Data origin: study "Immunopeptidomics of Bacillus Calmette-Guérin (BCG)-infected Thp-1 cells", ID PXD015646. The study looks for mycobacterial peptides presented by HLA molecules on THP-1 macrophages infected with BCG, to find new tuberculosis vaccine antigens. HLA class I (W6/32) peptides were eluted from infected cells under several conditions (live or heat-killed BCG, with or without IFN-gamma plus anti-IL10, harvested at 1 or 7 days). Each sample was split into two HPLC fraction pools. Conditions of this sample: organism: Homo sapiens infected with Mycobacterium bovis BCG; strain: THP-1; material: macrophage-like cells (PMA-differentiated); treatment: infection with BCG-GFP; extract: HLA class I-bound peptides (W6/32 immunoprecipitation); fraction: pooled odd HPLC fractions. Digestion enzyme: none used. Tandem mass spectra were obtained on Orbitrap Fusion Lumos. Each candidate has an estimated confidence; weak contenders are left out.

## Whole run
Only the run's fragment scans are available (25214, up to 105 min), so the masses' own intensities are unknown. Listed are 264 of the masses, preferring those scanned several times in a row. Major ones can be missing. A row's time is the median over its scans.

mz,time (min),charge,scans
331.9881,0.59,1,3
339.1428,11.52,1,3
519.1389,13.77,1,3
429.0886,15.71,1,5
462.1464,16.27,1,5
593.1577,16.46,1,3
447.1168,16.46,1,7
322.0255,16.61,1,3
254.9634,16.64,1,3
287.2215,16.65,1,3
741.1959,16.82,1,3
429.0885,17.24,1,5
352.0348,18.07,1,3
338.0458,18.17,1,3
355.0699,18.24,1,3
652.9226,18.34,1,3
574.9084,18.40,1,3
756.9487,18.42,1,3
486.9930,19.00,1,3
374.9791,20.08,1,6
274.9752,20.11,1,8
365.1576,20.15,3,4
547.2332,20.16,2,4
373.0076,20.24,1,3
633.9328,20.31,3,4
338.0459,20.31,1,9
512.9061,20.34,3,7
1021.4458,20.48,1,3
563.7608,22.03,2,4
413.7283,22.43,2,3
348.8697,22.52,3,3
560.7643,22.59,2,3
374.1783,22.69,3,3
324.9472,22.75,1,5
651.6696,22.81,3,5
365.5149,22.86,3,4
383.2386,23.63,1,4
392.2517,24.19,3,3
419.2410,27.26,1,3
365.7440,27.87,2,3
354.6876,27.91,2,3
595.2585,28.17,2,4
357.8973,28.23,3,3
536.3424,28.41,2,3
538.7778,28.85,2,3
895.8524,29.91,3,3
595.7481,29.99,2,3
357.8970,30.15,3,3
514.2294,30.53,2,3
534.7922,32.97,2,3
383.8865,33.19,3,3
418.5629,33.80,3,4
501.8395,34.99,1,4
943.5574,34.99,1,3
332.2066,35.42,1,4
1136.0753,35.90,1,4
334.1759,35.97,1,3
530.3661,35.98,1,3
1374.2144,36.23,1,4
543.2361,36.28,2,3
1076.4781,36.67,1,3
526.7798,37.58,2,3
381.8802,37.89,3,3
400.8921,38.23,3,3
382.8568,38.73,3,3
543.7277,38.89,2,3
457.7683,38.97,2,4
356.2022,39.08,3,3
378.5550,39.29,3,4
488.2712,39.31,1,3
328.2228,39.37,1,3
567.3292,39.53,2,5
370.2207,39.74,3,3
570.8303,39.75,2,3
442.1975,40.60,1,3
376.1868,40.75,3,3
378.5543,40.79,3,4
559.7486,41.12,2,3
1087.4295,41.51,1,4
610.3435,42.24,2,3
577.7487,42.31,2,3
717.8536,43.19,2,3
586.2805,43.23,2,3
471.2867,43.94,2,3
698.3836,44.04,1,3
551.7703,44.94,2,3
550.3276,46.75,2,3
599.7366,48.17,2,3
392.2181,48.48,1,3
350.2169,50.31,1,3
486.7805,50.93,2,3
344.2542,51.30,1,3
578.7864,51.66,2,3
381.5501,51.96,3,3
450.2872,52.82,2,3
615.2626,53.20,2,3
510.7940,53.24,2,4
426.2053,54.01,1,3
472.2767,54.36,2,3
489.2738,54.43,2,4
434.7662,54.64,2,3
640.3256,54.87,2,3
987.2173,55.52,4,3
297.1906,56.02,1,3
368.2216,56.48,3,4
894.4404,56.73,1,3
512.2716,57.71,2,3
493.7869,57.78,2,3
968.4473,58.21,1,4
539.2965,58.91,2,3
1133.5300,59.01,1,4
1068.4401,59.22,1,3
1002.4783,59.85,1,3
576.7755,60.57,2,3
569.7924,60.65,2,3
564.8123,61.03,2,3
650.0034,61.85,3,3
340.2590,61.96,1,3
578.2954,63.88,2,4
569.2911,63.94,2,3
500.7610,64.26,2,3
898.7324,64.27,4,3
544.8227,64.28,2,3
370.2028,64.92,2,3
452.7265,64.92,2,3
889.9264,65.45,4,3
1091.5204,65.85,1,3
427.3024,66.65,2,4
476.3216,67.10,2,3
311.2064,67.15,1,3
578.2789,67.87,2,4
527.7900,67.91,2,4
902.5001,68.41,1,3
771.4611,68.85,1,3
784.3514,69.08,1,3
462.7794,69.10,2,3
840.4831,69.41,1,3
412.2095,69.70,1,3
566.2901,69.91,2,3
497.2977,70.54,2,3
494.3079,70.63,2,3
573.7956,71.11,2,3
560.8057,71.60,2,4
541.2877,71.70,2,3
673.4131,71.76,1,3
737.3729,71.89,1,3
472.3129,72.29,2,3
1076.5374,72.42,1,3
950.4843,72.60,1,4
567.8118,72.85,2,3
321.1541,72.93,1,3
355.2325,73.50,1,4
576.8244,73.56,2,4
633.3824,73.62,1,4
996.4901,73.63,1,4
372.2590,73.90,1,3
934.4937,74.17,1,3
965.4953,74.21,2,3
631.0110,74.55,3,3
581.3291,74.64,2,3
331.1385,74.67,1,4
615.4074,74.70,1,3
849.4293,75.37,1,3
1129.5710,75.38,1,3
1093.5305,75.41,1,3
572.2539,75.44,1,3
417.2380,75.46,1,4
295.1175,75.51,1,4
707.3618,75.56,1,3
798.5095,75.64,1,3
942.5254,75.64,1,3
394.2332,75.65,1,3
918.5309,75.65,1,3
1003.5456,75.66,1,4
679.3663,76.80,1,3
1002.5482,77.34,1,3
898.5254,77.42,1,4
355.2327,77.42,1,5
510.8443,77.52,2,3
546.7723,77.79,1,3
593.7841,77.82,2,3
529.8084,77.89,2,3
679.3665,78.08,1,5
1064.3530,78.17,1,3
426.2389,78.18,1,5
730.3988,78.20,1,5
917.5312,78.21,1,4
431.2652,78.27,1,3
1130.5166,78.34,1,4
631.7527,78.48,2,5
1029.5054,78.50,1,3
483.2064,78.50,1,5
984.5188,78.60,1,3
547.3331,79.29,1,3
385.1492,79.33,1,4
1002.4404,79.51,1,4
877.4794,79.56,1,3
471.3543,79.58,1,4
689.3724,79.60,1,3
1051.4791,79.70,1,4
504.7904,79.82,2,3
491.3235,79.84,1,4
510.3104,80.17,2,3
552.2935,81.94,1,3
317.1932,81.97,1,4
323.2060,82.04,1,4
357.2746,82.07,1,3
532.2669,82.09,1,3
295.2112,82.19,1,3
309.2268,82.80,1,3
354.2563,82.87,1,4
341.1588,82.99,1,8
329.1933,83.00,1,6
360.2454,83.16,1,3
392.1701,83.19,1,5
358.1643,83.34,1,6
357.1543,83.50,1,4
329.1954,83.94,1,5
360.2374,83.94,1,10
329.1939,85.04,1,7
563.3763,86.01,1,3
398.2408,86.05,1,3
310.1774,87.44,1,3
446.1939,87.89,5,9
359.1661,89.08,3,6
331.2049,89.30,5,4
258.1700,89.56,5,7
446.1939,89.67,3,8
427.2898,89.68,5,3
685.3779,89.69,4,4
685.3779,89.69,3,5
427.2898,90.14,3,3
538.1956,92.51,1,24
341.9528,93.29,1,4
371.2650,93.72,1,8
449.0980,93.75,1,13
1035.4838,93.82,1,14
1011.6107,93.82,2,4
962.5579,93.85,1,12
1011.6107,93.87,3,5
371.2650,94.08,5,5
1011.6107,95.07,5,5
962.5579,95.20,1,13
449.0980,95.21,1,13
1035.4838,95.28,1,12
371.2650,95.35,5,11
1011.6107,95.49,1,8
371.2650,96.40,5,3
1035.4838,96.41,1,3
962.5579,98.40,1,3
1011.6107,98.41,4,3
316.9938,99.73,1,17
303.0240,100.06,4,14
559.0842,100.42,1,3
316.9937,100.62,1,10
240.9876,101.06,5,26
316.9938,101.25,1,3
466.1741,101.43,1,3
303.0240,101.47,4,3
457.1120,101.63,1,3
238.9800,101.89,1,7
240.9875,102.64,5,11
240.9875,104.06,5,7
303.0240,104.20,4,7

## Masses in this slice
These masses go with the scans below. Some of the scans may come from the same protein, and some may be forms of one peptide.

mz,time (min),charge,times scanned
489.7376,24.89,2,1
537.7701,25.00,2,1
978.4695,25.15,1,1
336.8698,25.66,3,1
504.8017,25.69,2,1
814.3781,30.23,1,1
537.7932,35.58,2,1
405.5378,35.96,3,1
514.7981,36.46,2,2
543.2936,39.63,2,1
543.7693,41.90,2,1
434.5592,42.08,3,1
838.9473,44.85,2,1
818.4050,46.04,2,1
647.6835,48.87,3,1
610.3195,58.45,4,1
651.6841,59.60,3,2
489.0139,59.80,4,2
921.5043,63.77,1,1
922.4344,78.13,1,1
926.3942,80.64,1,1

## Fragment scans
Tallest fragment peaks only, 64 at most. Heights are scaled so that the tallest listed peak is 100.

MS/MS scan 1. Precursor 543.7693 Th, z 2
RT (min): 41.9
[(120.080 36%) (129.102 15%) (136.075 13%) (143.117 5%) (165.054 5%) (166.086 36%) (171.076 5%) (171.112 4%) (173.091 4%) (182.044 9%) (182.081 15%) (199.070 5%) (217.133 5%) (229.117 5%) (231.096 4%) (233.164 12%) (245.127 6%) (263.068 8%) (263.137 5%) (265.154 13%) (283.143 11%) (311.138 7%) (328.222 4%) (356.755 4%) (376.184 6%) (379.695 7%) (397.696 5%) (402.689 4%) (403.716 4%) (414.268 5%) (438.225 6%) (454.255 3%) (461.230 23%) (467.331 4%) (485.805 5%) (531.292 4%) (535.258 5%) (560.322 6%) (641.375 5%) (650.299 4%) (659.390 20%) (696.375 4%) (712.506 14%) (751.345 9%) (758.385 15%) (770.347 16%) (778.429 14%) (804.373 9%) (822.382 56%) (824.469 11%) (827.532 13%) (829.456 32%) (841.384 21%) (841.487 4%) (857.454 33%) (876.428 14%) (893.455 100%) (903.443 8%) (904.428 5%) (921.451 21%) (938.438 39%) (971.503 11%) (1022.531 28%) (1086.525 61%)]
Peak identities: {"a8": 893.455, "prec": 1086.525, "b7": 822.382, "y1": 166.086, "imm. F": 120.080, "b8-CH4SO": 857.454, "b8²⁺": 461.230, "b8": 921.451, "b7-CH4SO": 758.385, "y2": 265.154, "y8": 971.503, "y7": 824.469, "b7-H2O": 804.373, "b6": 751.345, "b8-H2O": 903.443, "b2": 263.068, "b8-NH3": 904.428, "prec-NH3²⁺": 535.258, "b2-CH4SO": 199.070, "b7-H2O²⁺": 402.689, "b5": 650.299, "y6": 696.375}
Candidate: DM[+15.9949]KKMTAVF
Certainty: 99%

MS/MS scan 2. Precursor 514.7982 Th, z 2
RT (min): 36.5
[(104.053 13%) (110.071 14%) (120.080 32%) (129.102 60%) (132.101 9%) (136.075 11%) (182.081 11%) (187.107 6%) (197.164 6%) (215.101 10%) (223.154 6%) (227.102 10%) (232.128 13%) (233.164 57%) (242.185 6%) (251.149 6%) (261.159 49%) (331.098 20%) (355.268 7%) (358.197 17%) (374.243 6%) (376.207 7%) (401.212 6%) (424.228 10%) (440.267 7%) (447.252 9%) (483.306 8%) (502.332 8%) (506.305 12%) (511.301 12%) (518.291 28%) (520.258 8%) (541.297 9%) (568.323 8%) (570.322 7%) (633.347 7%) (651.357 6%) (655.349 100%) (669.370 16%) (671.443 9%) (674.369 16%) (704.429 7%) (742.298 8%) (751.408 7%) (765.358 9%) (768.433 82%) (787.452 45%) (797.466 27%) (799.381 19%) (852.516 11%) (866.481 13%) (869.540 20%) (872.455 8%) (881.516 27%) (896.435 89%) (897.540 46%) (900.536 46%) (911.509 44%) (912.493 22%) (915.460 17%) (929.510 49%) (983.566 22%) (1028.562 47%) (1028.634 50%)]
Peak identities: {"y6": 655.349, "y7": 768.433, "a2": 233.164, "b2": 261.159, "b8": 911.509, "imm. F": 120.080, "y5": 518.291, "y8": 881.516, "b7": 797.466, "b6": 669.370, "imm. H": 110.071, "y2": 232.128, "b4": 511.301, "y2-NH3": 215.101, "internal HGTK": 424.228, "b8-H2O²⁺": 447.252, "b5": 568.323, "a4": 483.306, "y7-NH3²⁺": 376.207, "y7-NH3": 751.408, "b6-H2O": 651.357, "internal LH": 251.149, "internal LH-CO": 223.154, "internal GTKN": 401.212, "b3": 374.243}
Candidate: FLLHGTKNV
Certainty: 99%

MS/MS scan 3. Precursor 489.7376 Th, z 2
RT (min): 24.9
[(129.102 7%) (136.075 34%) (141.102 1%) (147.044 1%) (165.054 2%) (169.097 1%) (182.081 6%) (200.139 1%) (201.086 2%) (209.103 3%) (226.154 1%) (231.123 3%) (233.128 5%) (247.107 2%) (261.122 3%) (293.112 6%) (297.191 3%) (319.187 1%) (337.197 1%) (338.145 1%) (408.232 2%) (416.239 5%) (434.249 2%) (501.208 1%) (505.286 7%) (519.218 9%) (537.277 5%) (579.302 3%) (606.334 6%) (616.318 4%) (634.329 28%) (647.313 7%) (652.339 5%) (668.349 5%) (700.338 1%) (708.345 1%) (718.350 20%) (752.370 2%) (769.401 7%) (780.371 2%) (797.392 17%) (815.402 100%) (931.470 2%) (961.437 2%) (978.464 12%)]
Peak identities: {"y7": 815.402, "imm. Y": 136.075, "internal PAKHAE": 634.329, "y6": 718.350, "b7": 797.392, "prec": 978.464, "y4": 519.218, "y5": 647.313, "internal PAKHA": 505.286, "a7": 769.401, "y1": 182.081, "y2-H2O": 293.112, "a2": 233.128, "b6": 668.349, "internal PAK": 297.191, "b2": 261.122, "internal HA": 209.103, "b5-H2O": 579.302, "internal AKHA": 408.232, "internal AE": 201.086, "b7-NH3": 780.371, "internal PAKH": 434.249, "internal HAE": 338.145, "internal AKH": 337.197, "internal PA": 169.097, "y6-H2O": 700.338, "internal PA-CO": 141.102, "y4-H2O": 501.208, "internal AK": 200.139}
Candidate: YPAKHAEY
Certainty: 99%

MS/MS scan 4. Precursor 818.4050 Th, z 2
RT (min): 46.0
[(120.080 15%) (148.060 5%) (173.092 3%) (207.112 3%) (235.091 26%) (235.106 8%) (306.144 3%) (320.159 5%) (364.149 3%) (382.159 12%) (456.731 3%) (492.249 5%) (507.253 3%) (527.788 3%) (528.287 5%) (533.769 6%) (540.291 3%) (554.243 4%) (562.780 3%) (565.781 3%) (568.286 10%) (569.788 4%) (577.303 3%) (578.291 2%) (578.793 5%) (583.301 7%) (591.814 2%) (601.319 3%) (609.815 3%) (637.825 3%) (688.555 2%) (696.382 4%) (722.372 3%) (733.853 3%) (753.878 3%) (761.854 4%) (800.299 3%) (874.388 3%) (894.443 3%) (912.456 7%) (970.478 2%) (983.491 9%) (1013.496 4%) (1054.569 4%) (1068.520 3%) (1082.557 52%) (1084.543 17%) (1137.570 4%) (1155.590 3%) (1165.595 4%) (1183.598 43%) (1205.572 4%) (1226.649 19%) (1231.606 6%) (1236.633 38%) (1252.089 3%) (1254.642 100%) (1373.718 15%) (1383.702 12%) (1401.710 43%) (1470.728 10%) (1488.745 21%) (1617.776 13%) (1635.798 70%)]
Peak identities: {"b12": 1254.642, "prec": 1635.798, "b10": 1082.557, "b13": 1401.710, "b11": 1183.598, "b12-H2O": 1236.633, "y2": 235.091, "b14": 1488.745, "a12": 1226.649, "a13": 1373.718, "imm. F": 120.080, "y3": 382.159, "b13-H2O": 1383.702, "b14-H2O": 1470.728, "b5": 568.286, "b9": 983.491, "internal FS": 235.106, "b11-H2O²⁺": 583.301, "b8": 912.456, "y1": 148.060, "internal TAF": 320.159, "b9²⁺": 492.249, "y5": 554.243, "b11-H2O": 1165.595, "y11": 1205.572, "a10": 1054.569, "b6": 696.382, "y14²⁺": 761.854, "y3-H2O": 364.149, "internal TA": 173.092, "y10": 1068.520, "internal AFS": 306.144, "a5": 540.291, "b8²⁺": 456.731, "b8-H2O": 894.443, "internal FS-CO": 207.112}
Candidate: LGPYHKESAVTAFSE
Certainty: 99%

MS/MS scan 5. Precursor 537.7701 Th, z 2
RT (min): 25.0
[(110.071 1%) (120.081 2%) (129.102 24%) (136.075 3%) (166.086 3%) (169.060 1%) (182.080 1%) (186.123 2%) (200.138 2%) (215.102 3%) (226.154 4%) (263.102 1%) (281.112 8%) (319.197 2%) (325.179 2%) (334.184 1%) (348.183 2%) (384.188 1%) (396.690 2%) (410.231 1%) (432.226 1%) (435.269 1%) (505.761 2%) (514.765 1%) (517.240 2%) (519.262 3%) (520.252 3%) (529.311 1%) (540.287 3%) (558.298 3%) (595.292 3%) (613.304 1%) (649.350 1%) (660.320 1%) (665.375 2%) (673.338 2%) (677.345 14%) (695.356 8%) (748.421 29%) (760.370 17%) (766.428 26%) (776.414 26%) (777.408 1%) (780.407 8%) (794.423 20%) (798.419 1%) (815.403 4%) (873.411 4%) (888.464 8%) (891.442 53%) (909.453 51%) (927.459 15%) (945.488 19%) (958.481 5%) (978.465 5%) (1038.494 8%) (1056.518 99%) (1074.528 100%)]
Peak identities: {"prec": 1074.528, "b8-H2O": 891.442, "b8": 909.453, "b7-H2O": 776.414, "a7": 766.428, "b7": 794.423, "y8": 945.488, "y6": 760.370, "b6-H2O": 677.345, "b6": 695.356, "y7": 888.464, "y2": 281.112, "y1": 166.086, "internal VD": 215.102, "b5-H2O": 540.287, "b5": 558.298, "imm. F": 120.081, "b6²⁺": 348.183, "y5": 673.338, "y4": 517.240, "internal GK": 186.123, "imm. H": 110.071, "y2-H2O": 263.102, "b2-H2O": 169.060, "b4-H2O": 384.188}
Candidate: EGKSRHVDF
Certainty: 99%

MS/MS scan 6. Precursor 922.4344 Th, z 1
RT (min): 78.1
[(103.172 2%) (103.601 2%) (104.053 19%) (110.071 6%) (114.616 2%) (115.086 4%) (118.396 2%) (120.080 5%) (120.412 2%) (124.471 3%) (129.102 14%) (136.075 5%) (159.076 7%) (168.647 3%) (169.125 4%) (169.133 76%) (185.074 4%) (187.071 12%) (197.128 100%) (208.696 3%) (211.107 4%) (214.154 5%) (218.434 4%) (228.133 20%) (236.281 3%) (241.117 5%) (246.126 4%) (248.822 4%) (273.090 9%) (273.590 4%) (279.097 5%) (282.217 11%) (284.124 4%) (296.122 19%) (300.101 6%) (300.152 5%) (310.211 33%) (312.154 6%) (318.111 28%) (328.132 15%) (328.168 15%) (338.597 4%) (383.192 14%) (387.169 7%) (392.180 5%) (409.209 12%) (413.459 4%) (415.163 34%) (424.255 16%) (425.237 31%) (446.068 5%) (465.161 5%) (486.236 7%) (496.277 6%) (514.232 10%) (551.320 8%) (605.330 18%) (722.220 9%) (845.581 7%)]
Peak identities: {"b4": 415.163, "internal PVI": 310.211, "b3": 318.111, "y2": 296.122, "imm. M": 104.053, "y5": 605.330, "internal PVIN": 424.255, "internal MPV": 328.168, "b2": 187.071, "y3": 409.209, "b5": 514.232, "a2": 159.076, "a5": 486.236, "a4": 387.169, "imm. Y": 136.075}
Candidate: DAMPVINY
Certainty: 90%

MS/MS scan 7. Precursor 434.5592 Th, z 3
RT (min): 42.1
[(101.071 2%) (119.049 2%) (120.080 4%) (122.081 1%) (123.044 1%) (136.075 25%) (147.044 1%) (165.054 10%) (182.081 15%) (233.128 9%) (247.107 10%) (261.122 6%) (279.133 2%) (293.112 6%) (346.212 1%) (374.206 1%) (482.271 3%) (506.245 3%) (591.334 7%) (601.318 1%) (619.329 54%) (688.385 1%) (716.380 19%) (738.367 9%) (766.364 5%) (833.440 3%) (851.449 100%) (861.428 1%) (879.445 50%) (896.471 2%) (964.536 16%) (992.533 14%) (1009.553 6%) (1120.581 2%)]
Peak identities: {"a7": 851.449, "b5": 619.329, "b7": 879.445, "imm. Y": 136.075, "b6": 716.380, "a8": 964.536, "y1": 182.081, "b8": 992.533, "b4-NH3²⁺": 233.128, "a5": 591.334, "internal PY": 261.122, "y2-NH3": 293.112, "internal PRDHPY": 766.364, "b4": 482.271, "internal PRDH": 506.245, "imm. Q": 101.071, "b9": 1120.581, "internal PYI": 374.206, "b5-H2O": 601.318, "b7-H2O": 861.428, "a6": 688.385}
Candidate: IPRDHPYIQY
Certainty: 99%

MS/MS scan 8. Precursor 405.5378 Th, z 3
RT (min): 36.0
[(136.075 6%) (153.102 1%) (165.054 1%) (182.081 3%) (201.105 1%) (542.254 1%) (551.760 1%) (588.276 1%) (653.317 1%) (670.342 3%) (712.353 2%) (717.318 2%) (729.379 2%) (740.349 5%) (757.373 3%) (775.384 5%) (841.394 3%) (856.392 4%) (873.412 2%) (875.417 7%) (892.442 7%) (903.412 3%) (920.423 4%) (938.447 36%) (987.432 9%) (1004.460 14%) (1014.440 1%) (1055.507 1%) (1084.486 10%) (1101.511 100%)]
Peak identities: {"y8": 1101.511, "y7": 1004.460, "y8-NH3": 1084.486, "y7-NH3": 987.432, "imm. Y": 136.075, "y6-NH3": 856.392, "internal PMRERS": 757.373, "y1": 182.081, "internal PMRER": 670.342, "y6": 873.412, "y5": 717.318, "y4": 588.276, "y8-H2O²⁺": 542.254}
Candidate: LPMRERSYY
Certainty: 99%

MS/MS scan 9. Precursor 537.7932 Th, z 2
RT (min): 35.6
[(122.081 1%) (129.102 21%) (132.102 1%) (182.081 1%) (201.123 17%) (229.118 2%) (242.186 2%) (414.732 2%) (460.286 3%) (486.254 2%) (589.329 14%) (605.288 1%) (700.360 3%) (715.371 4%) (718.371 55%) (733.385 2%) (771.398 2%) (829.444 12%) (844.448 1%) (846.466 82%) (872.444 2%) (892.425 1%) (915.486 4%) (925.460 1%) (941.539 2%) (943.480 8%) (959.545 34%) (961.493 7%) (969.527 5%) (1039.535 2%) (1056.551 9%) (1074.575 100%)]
Peak identities: {"prec": 1074.575, "y7": 846.466, "y6": 718.371, "y8": 959.545, "a2": 201.123, "y5": 589.329, "y7-NH3": 829.444, "b8": 943.480, "a8": 915.486, "y6-H2O": 700.360, "y4": 460.286, "b4": 486.254, "b7": 872.444, "y8-H2O": 941.539, "b2": 229.118, "y7-H2O²⁺": 414.732, "b6": 771.398, "internal LK": 242.186, "y1": 132.102, "a7": 844.448}
Candidate: DLKEERTAL
Certainty: 99%

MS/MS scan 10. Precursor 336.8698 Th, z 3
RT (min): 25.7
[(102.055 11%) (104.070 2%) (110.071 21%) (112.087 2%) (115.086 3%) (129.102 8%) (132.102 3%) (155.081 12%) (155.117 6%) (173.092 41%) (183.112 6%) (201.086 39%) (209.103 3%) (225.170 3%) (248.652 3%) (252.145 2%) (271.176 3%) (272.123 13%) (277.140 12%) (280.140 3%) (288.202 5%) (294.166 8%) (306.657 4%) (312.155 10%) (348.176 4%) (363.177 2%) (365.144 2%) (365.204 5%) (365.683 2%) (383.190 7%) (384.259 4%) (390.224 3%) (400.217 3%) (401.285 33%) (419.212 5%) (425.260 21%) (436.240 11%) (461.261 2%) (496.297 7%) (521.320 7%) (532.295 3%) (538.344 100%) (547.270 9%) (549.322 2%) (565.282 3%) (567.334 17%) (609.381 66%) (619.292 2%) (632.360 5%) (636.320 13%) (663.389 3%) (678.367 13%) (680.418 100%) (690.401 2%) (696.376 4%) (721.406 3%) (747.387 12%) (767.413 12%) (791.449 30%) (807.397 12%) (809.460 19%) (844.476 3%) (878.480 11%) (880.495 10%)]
Peak identities: {"y4": 538.344, "y6": 680.418, "y5": 609.381, "internal AE-CO": 173.092, "internal AE": 201.086, "y3": 401.285, "y7-H2O": 791.449, "imm. H": 110.071, "y7": 809.460, "internal AEA": 272.123, "b7-NH3": 747.387, "internal AAHR": 436.240, "imm. E": 102.055, "b3-NH3": 312.155, "y8": 880.495, "internal HR": 294.166, "y4-NH3": 521.320, "b4-NH3": 383.190, "b2-NH3": 183.112, "internal AHR": 365.204, "y3-NH3": 384.259, "internal AH": 209.103, "internal AAH": 280.140, "y6-NH3": 663.389, "b4": 400.217, "y1": 132.102, "imm. R-NH3": 112.087}
Candidate: KAEAAHRIL
Certainty: 98%

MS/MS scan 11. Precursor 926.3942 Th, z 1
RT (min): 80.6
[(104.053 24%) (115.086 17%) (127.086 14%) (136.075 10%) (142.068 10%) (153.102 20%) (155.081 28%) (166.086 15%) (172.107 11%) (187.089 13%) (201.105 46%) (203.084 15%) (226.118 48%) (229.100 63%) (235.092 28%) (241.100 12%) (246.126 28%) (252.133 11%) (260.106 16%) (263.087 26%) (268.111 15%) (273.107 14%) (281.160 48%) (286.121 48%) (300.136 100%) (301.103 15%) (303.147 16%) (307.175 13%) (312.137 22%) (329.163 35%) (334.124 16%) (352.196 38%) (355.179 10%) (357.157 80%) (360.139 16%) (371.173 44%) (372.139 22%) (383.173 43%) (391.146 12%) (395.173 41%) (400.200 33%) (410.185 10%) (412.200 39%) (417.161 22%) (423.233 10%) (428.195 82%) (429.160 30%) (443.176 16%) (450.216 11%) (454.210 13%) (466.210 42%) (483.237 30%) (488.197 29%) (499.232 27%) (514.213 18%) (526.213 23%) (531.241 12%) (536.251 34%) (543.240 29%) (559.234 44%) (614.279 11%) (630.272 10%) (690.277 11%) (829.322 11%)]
Peak identities: {"y5": 536.251, "b5": 488.197, "a2": 235.092, "b2": 263.087, "imm. M": 104.053, "b3": 334.124, "y1": 166.086, "b4": 391.146, "b7": 690.277}
Candidate: MMAGPMAAF
Certainty: 90%

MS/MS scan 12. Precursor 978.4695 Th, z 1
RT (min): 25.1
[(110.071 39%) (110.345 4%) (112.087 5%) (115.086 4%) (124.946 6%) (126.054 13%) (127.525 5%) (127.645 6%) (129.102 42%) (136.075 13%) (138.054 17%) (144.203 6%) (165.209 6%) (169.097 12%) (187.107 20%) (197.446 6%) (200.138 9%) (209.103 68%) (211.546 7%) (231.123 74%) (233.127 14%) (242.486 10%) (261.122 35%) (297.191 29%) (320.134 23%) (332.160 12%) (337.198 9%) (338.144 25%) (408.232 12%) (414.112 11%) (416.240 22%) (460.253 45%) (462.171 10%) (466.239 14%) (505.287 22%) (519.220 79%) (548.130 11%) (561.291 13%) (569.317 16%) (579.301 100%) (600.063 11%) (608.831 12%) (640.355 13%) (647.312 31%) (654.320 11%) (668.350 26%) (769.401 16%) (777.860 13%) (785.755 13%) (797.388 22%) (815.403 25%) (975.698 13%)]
The same neutral mass as scan 3, in a different charge state and at about the same time. Shared peaks include scan 3's b2, b6, b7, y4, y5 and y7.
Peak identities: {"b5-H2O": 579.301, "y4": 519.220, "internal HA": 209.103, "b4": 460.253, "imm. H": 110.071, "b2": 261.122, "y5": 647.312, "internal PAK": 297.191, "b6": 668.350, "internal HAE": 338.144, "y7": 815.403, "internal HAE-H2O": 320.134, "b7": 797.388, "internal PAKHA": 505.287, "a7": 769.401, "a2": 233.127, "internal KHAE": 466.239, "a6": 640.355, "imm. Y": 136.075, "internal PA": 169.097, "b3": 332.160, "internal AKHA": 408.232, "internal AKH": 337.198, "internal AK": 200.138}
Candidate: YPAKHAEY
Certainty: 99%

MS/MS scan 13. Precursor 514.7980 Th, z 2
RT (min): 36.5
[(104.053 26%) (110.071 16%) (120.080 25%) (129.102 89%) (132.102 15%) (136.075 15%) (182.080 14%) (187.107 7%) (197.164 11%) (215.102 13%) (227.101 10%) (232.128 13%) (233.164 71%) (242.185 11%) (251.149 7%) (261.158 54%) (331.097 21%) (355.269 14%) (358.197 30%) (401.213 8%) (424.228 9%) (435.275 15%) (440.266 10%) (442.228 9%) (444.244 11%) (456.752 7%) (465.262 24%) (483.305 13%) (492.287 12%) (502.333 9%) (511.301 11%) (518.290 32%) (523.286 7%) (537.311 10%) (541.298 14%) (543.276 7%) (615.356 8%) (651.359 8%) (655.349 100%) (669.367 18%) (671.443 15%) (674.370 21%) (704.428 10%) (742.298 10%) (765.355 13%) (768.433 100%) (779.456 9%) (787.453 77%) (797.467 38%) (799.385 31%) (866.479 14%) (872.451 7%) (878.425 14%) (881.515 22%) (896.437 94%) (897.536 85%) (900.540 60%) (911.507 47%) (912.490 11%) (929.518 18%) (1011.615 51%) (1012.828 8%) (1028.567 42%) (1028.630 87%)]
Same precursor as scan 2 and at about the same time. The peaks in common include that scan's b6, b7, b8, y2, y5, y6, y7 and y8.
Peak identities: {"y6": 655.349, "y7": 768.433, "a2": 233.164, "b2": 261.158, "b8": 911.507, "b7": 797.467, "y5": 518.290, "imm. F": 120.080, "y8": 881.515, "b6": 669.367, "imm. H": 110.071, "y2-NH3": 215.102, "y2": 232.128, "a4": 483.305, "y4-NH3": 444.244, "b4": 511.301, "internal HGTK": 424.228, "b7-H2O": 779.456, "b6-H2O": 651.359, "internal GTKN": 401.213}
Candidate: FLLHGTKNV
Certainty: 99%

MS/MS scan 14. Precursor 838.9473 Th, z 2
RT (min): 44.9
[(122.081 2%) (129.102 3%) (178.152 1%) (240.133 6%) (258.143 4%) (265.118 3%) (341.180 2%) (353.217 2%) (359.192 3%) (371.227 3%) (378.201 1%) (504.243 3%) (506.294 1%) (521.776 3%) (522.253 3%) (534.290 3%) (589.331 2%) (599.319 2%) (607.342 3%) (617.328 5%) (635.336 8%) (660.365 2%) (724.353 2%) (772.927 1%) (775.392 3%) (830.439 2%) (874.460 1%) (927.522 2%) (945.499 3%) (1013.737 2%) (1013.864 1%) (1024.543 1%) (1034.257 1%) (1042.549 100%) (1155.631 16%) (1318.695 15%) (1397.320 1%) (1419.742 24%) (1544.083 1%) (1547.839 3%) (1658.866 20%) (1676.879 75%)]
Peak identities: {"y9": 1042.549, "prec": 1676.879, "y12": 1419.742, "y10": 1155.631, "y11": 1318.695, "b5": 635.336, "b2-H2O": 240.133, "b5-H2O": 617.328, "b2": 258.143, "b4-H2O": 504.243, "a5": 607.342, "y8": 945.499, "b3": 359.192, "y9²⁺": 521.776, "y6": 775.392, "internal TY": 265.118, "y13": 1547.839, "internal EKL": 371.227, "b4": 522.253, "y5": 660.365, "b3-H2O": 341.180, "internal EKL-H2O": 353.217, "internal TYL": 378.201, "y9-H2O": 1024.543, "y7": 874.460, "internal KTYL": 506.294}
Candidate: EKTYLPAVDEKLRD
Certainty: 99%

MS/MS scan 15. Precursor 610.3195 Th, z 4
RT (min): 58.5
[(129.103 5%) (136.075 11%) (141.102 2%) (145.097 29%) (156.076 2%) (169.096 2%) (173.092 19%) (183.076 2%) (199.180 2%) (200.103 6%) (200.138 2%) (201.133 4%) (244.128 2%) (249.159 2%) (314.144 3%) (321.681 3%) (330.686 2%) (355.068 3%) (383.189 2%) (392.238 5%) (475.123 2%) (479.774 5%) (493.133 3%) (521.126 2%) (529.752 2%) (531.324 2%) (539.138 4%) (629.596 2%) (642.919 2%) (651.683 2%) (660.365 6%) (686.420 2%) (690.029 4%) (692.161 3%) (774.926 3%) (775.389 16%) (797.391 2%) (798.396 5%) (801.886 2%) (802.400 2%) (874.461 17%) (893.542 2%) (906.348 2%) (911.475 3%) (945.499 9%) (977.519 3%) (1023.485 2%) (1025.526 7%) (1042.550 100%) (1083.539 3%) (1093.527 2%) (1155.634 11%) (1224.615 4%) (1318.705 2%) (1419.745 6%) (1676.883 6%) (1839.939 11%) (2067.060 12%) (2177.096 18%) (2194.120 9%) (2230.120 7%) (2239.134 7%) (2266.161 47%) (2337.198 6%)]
Compared with scan 14, this peptide measures about 761.37 Da heavier. Shared peaks include that scan's y5, y6, y7, y8, y9, y10, y11 and y12.
Peak identities: {"y9": 1042.550, "y19": 2266.161, "a2": 145.097, "b2": 173.092, "y18-H2O": 2177.096, "y7": 874.461, "y6": 775.389, "y17": 2067.060, "imm. Y": 136.075, "y10": 1155.634, "y15": 1839.939, "y8": 945.499, "y9-NH3": 1025.526, "y20": 2337.198, "y5": 660.365, "y14": 1676.883, "y12": 1419.745, "internal AQ": 200.103, "internal AQN": 314.144, "y5-H2O²⁺": 321.681, "y15-H2O²⁺": 911.475, "internal PA": 169.096, "y16³⁺": 651.683, "y4": 531.324, "y11": 1318.705, "internal PAVD": 383.189, "b3": 244.128, "internal PA-CO": 141.102, "y5²⁺": 330.686}
Candidate: TAAQNLYEKTYLPAVDEKLRD
Certainty: 99%

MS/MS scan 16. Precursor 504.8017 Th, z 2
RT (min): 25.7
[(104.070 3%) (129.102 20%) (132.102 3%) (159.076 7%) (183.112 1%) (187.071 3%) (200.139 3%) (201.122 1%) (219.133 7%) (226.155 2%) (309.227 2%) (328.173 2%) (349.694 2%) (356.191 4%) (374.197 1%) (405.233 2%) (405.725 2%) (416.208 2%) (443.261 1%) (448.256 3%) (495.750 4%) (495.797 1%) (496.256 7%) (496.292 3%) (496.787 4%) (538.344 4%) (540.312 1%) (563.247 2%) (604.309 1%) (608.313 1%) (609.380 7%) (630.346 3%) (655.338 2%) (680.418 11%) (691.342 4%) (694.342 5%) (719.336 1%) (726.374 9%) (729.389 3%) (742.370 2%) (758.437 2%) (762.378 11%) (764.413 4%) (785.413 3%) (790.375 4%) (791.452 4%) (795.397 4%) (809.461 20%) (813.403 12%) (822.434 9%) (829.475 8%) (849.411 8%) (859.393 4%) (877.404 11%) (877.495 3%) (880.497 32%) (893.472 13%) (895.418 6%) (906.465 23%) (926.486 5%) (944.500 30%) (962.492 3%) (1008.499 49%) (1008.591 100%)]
The same neutral mass as scan 10, in a different charge state and at about the same time. Shared peaks include that scan's y1, y4, y5, y6, y7 and y8.
Peak identities: {"prec": 1008.591, "y8": 880.497, "y7": 809.461, "y6": 680.418, "y5": 609.380, "y4": 538.344, "b7": 764.413, "y7-H2O": 791.452, "y1": 132.102, "b8": 877.495, "b2": 200.139, "y7²⁺": 405.233, "b2-NH3": 183.112, "b7-NH3²⁺": 374.197, "b6": 608.313, "prec-H2O²⁺": 495.797}
Candidate: KAEAAHRIL
Certainty: 99%
Apparently also in the isolation window: DAKKEM[+15.9949]ASL/2 at m/z 504.76, with b2 187.071, y2 219.133, b4 443.261, y6 694.342, b6 719.336, b7 790.375, y7 822.434, b8 877.404, y8 893.472

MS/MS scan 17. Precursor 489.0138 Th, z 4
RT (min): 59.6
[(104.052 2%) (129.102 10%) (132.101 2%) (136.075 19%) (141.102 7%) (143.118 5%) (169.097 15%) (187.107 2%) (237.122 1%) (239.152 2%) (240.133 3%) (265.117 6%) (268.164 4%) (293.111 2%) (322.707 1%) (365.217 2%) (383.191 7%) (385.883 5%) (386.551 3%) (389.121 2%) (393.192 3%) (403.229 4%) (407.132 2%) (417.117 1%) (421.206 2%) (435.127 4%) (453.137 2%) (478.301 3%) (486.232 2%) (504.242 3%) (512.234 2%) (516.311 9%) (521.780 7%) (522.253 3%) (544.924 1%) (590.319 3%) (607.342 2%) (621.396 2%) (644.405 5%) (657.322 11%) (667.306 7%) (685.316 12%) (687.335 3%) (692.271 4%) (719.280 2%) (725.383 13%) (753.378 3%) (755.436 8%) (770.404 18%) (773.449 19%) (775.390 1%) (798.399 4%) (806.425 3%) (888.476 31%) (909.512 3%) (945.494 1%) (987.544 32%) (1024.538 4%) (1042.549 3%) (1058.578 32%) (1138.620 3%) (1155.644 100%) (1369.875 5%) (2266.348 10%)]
Peak identities: {"y9": 1058.578, "y8": 987.544, "y7": 888.476, "y6": 773.449, "imm. Y": 136.075, "a6": 770.404, "internal PA": 169.097, "b5": 685.316, "a5": 657.322, "y4": 516.311, "y6-H2O": 755.436, "internal PAVD": 383.191, "internal PA-CO": 141.102, "b5-H2O": 667.306, "a2": 265.117, "y10³⁺": 385.883, "y5": 644.405, "y3": 403.229, "internal PAV": 268.164, "b6": 798.399, "b4-H2O": 504.242, "b4": 522.253, "b2": 293.111, "b3": 421.206, "internal PAVDE": 512.234, "y1": 132.101, "y5²⁺": 322.707}
Candidate: YEKTYLPAVDEKLRDL
Certainty: 99%

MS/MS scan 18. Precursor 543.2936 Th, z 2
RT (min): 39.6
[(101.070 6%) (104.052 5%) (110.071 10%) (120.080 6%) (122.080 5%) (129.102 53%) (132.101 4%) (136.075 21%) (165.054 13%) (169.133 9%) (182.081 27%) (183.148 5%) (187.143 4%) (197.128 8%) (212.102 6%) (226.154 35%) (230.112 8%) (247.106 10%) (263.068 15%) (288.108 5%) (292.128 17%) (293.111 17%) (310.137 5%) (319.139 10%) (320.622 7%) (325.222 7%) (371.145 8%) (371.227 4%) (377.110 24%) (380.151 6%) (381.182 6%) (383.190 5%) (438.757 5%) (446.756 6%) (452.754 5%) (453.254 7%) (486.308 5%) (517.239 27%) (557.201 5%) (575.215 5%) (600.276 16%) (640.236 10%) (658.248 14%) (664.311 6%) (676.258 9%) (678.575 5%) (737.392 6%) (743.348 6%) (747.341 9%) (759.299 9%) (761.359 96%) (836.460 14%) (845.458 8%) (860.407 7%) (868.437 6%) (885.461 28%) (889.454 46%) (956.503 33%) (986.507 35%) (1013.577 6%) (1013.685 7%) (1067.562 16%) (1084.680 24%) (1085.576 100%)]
Peak identities: {"prec": 1085.576, "y6": 761.359, "y7": 889.454, "y8": 986.507, "y1": 182.081, "y4": 517.239, "imm. Y": 136.075, "y2": 319.139, "imm. H": 110.071, "a2": 169.133, "b2": 197.128, "b3": 325.222, "y5": 664.311, "y6-H2O": 743.348, "imm. F": 120.080, "y6²⁺": 381.182, "b8²⁺": 452.754}
Candidate: VPKPFPTHY
Certainty: 99%

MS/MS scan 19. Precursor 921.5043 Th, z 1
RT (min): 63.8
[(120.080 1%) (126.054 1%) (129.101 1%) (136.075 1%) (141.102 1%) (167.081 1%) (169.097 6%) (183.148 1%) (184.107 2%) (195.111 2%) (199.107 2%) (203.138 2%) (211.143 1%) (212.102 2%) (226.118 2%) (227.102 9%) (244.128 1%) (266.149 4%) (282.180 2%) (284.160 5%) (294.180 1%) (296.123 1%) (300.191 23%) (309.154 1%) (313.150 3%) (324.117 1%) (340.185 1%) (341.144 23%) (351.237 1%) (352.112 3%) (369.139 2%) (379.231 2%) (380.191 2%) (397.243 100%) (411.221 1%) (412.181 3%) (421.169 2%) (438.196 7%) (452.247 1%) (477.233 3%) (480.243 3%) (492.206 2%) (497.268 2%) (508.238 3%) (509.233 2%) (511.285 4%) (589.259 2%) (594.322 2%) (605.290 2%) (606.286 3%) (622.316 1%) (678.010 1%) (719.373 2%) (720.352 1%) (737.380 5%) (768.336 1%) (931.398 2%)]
Peak identities: {"y4": 397.243, "internal PEN": 341.144, "y3": 300.191, "internal PE": 227.102, "internal PENP": 438.196, "internal PA": 169.097, "y7": 737.380, "internal PPA": 266.149, "y5": 511.285, "b5-NH3": 508.238, "internal PENPPA": 606.286, "internal PE-CO": 199.107, "internal NP": 212.102, "internal PP": 195.111, "y4-H2O": 379.231, "y2": 203.138, "b6-NH3": 605.290, "b3": 282.180, "a6": 594.322, "internal NPPA": 380.191, "internal NP-CO": 184.107, "b7": 719.373, "b4": 411.221, "internal LP": 211.143, "b6": 622.316, "internal LPE": 340.185, "internal LP-CO": 183.148, "internal PA-CO": 141.102, "y7-NH3": 720.352, "internal NPP": 309.154}
Candidate: ALPENPPAI
Certainty: 99%

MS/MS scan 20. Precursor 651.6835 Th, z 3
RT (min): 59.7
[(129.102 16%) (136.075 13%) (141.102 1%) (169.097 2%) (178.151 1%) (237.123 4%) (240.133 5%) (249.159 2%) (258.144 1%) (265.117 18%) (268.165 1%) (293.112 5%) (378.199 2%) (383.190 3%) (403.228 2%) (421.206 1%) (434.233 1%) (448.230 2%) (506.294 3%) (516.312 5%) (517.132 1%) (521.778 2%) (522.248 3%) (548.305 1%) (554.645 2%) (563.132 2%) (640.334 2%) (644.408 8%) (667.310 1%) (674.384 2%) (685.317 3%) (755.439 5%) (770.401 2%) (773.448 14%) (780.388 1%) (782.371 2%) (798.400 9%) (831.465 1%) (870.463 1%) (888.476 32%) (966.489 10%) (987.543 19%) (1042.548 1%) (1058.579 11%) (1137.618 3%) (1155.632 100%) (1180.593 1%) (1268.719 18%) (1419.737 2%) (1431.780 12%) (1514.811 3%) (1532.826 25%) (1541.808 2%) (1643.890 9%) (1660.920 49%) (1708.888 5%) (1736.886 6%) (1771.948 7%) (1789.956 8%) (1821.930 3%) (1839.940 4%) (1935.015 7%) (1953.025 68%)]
The same neutral mass as scan 17, in a different charge state and at about the same time. Shared peaks include that scan's b6, y3, y4, y5, y6, y7, y8 and y9.
Peak identities: {"y10": 1155.632, "prec": 1953.025, "y14": 1660.920, "y7": 888.476, "y13": 1532.826, "y8": 987.543, "a2": 265.117, "y11": 1268.719, "y6": 773.448, "imm. Y": 136.075, "y12": 1431.780, "y9": 1058.579, "b8": 966.489, "y14-NH3": 1643.890, "b6": 798.400, "y5": 644.408, "y15": 1789.956, "y15-H2O": 1771.948, "y4": 516.312, "y6-H2O": 755.439, "b2": 293.112, "internal EK-H2O": 240.133, "b4": 522.248, "internal KTYL": 506.294, "b15": 1821.930, "y10-H2O": 1137.618, "b5": 685.317, "internal PAVD": 383.190, "y13-H2O": 1514.811, "y3": 403.228, "a6": 770.401, "internal PA": 169.097, "b7²⁺": 448.230, "internal TYL": 378.199, "b6-H2O": 780.388, "internal PA-CO": 141.102, "b5-H2O": 667.310, "internal EK": 258.144, "y7-H2O": 870.463, "b10": 1180.593, "b3": 421.206, "internal PAV": 268.165}
Candidate: YEKTYLPAVDEKLRDL
Certainty: 99%

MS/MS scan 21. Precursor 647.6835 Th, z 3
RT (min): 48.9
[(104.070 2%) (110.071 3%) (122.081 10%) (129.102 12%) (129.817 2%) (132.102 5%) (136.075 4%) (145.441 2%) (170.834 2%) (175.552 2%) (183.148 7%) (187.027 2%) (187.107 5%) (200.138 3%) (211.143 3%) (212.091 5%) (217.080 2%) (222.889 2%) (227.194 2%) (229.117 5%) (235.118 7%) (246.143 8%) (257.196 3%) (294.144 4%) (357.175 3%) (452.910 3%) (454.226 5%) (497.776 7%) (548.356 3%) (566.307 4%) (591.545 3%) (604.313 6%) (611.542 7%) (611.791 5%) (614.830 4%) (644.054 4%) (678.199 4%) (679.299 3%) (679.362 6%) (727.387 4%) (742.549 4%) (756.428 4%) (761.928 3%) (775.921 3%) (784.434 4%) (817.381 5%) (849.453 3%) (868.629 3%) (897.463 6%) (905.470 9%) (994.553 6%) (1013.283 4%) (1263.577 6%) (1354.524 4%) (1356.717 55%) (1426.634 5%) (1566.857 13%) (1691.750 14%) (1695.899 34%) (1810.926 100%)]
Peak identities: {"b10": 1356.717, "b13": 1695.899, "b12": 1566.857, "b2²⁺": 129.102, "b14²⁺": 905.470, "y2": 246.143, "b7²⁺": 497.776, "b7": 994.553, "y2-NH3": 229.117, "y1": 132.102, "internal PIEN": 454.226, "b9²⁺": 614.830, "b11²⁺": 727.387, "imm. Y": 136.075, "b2": 257.196, "y3-H2O": 357.175, "b4": 548.356, "imm. H": 110.071}
Candidate: KKKYPYWPHQPIENL
Certainty: 99%

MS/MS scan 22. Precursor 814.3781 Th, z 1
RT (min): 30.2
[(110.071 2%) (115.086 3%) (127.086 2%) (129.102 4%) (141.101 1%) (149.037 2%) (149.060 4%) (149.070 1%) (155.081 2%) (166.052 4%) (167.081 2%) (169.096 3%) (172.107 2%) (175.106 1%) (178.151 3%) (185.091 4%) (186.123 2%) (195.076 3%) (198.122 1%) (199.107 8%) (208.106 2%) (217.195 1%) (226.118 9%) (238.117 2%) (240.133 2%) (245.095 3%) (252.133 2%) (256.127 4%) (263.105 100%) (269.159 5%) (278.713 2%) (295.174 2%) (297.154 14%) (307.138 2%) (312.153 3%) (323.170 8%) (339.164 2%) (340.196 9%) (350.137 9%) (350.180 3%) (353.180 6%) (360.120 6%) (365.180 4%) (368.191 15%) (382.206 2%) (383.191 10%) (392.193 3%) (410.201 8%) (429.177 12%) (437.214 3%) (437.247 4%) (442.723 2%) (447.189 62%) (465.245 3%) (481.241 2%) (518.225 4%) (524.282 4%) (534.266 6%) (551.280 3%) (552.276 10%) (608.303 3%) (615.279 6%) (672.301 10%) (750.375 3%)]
Peak identities: {"y2": 263.105, "y4": 447.189, "b5": 368.191, "b4": 297.154, "y4-H2O": 429.177, "y4-CH4SO": 383.191, "b7": 552.276, "y7": 672.301, "internal AGP": 226.118, "a5": 340.196, "y3": 350.137, "y2-CH4SO": 199.107, "internal GPAP": 323.170, "b7-H2O": 534.266, "y6": 615.279, "internal PAPS": 353.180, "a4": 269.159, "a7": 524.282, "internal PS": 185.091, "y1": 166.052, "y5": 518.225, "internal APS": 256.127, "a6": 437.247, "b6": 465.245, "internal PA": 169.096, "y2-H2O": 245.095, "a2": 115.086, "y7-CH4SO": 608.303, "y6-CH4SO": 551.280, "b5-H2O": 350.180, "prec-CH4SO": 750.375, "internal GP": 155.081, "internal PS-H2O": 167.081, "a3": 172.107, "internal APS-H2O": 238.117, "internal GP-CO": 127.086, "internal PA-CO": 141.101}
Candidate: AAGPAPSPM[+15.9949]
Certainty: 99%

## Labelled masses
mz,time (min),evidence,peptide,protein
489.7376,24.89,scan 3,YPAKHAEY,PHF10
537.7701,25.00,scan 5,EGKSRHVDF,KCTD20 (or a close relative)
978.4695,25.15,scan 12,YPAKHAEY,PHF10
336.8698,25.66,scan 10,KAEAAHRIL,NCOR2
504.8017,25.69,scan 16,KAEAAHRIL,NCOR2
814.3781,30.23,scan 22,AAGPAPSPM[+15.9949],CDC20
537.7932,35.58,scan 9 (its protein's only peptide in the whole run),DLKEERTAL,IQCE (rests on one peptide)
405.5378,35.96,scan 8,LPMRERSYY,SRP72
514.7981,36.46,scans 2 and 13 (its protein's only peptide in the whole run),FLLHGTKNV,WSB1 (rests on one peptide)
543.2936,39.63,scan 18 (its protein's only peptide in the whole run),VPKPFPTHY,PARG (rests on one peptide)
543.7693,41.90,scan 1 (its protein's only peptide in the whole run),DM[+15.9949]KKMTAVF,PPP1R21 (rests on one peptide)
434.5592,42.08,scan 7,IPRDHPYIQY,SYMPK
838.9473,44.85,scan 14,EKTYLPAVDEKLRD,APOC2
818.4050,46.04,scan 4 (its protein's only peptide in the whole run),LGPYHKESAVTAFSE,ST14 (rests on one peptide)
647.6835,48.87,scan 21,KKKYPYWPHQPIENL,ATP5PD
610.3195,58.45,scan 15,TAAQNLYEKTYLPAVDEKLRD,APOC2
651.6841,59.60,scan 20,YEKTYLPAVDEKLRDL,APOC2
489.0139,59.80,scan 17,YEKTYLPAVDEKLRDL,APOC2
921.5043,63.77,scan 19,ALPENPPAI,ATP5PD
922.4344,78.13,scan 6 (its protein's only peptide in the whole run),DAMPVINY,RCAN3 (rests on one peptide)
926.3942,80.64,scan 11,MMAGPMAAF,GLYR1

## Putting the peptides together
- Scans 14, 15, 17 and 20: 3 peptides of Apolipoprotein C-II (APOC2, P02655, Homo sapiens). These scans cover residues 53-74 of its 101 residues.
- Scans 19 and 21: 2 peptides of ATP synthase peripheral stalk subunit d, mitochondrial (ATP5PD, O75947, Homo sapiens). These scans cover residues 44-52 and 147-161 of its 161 residues.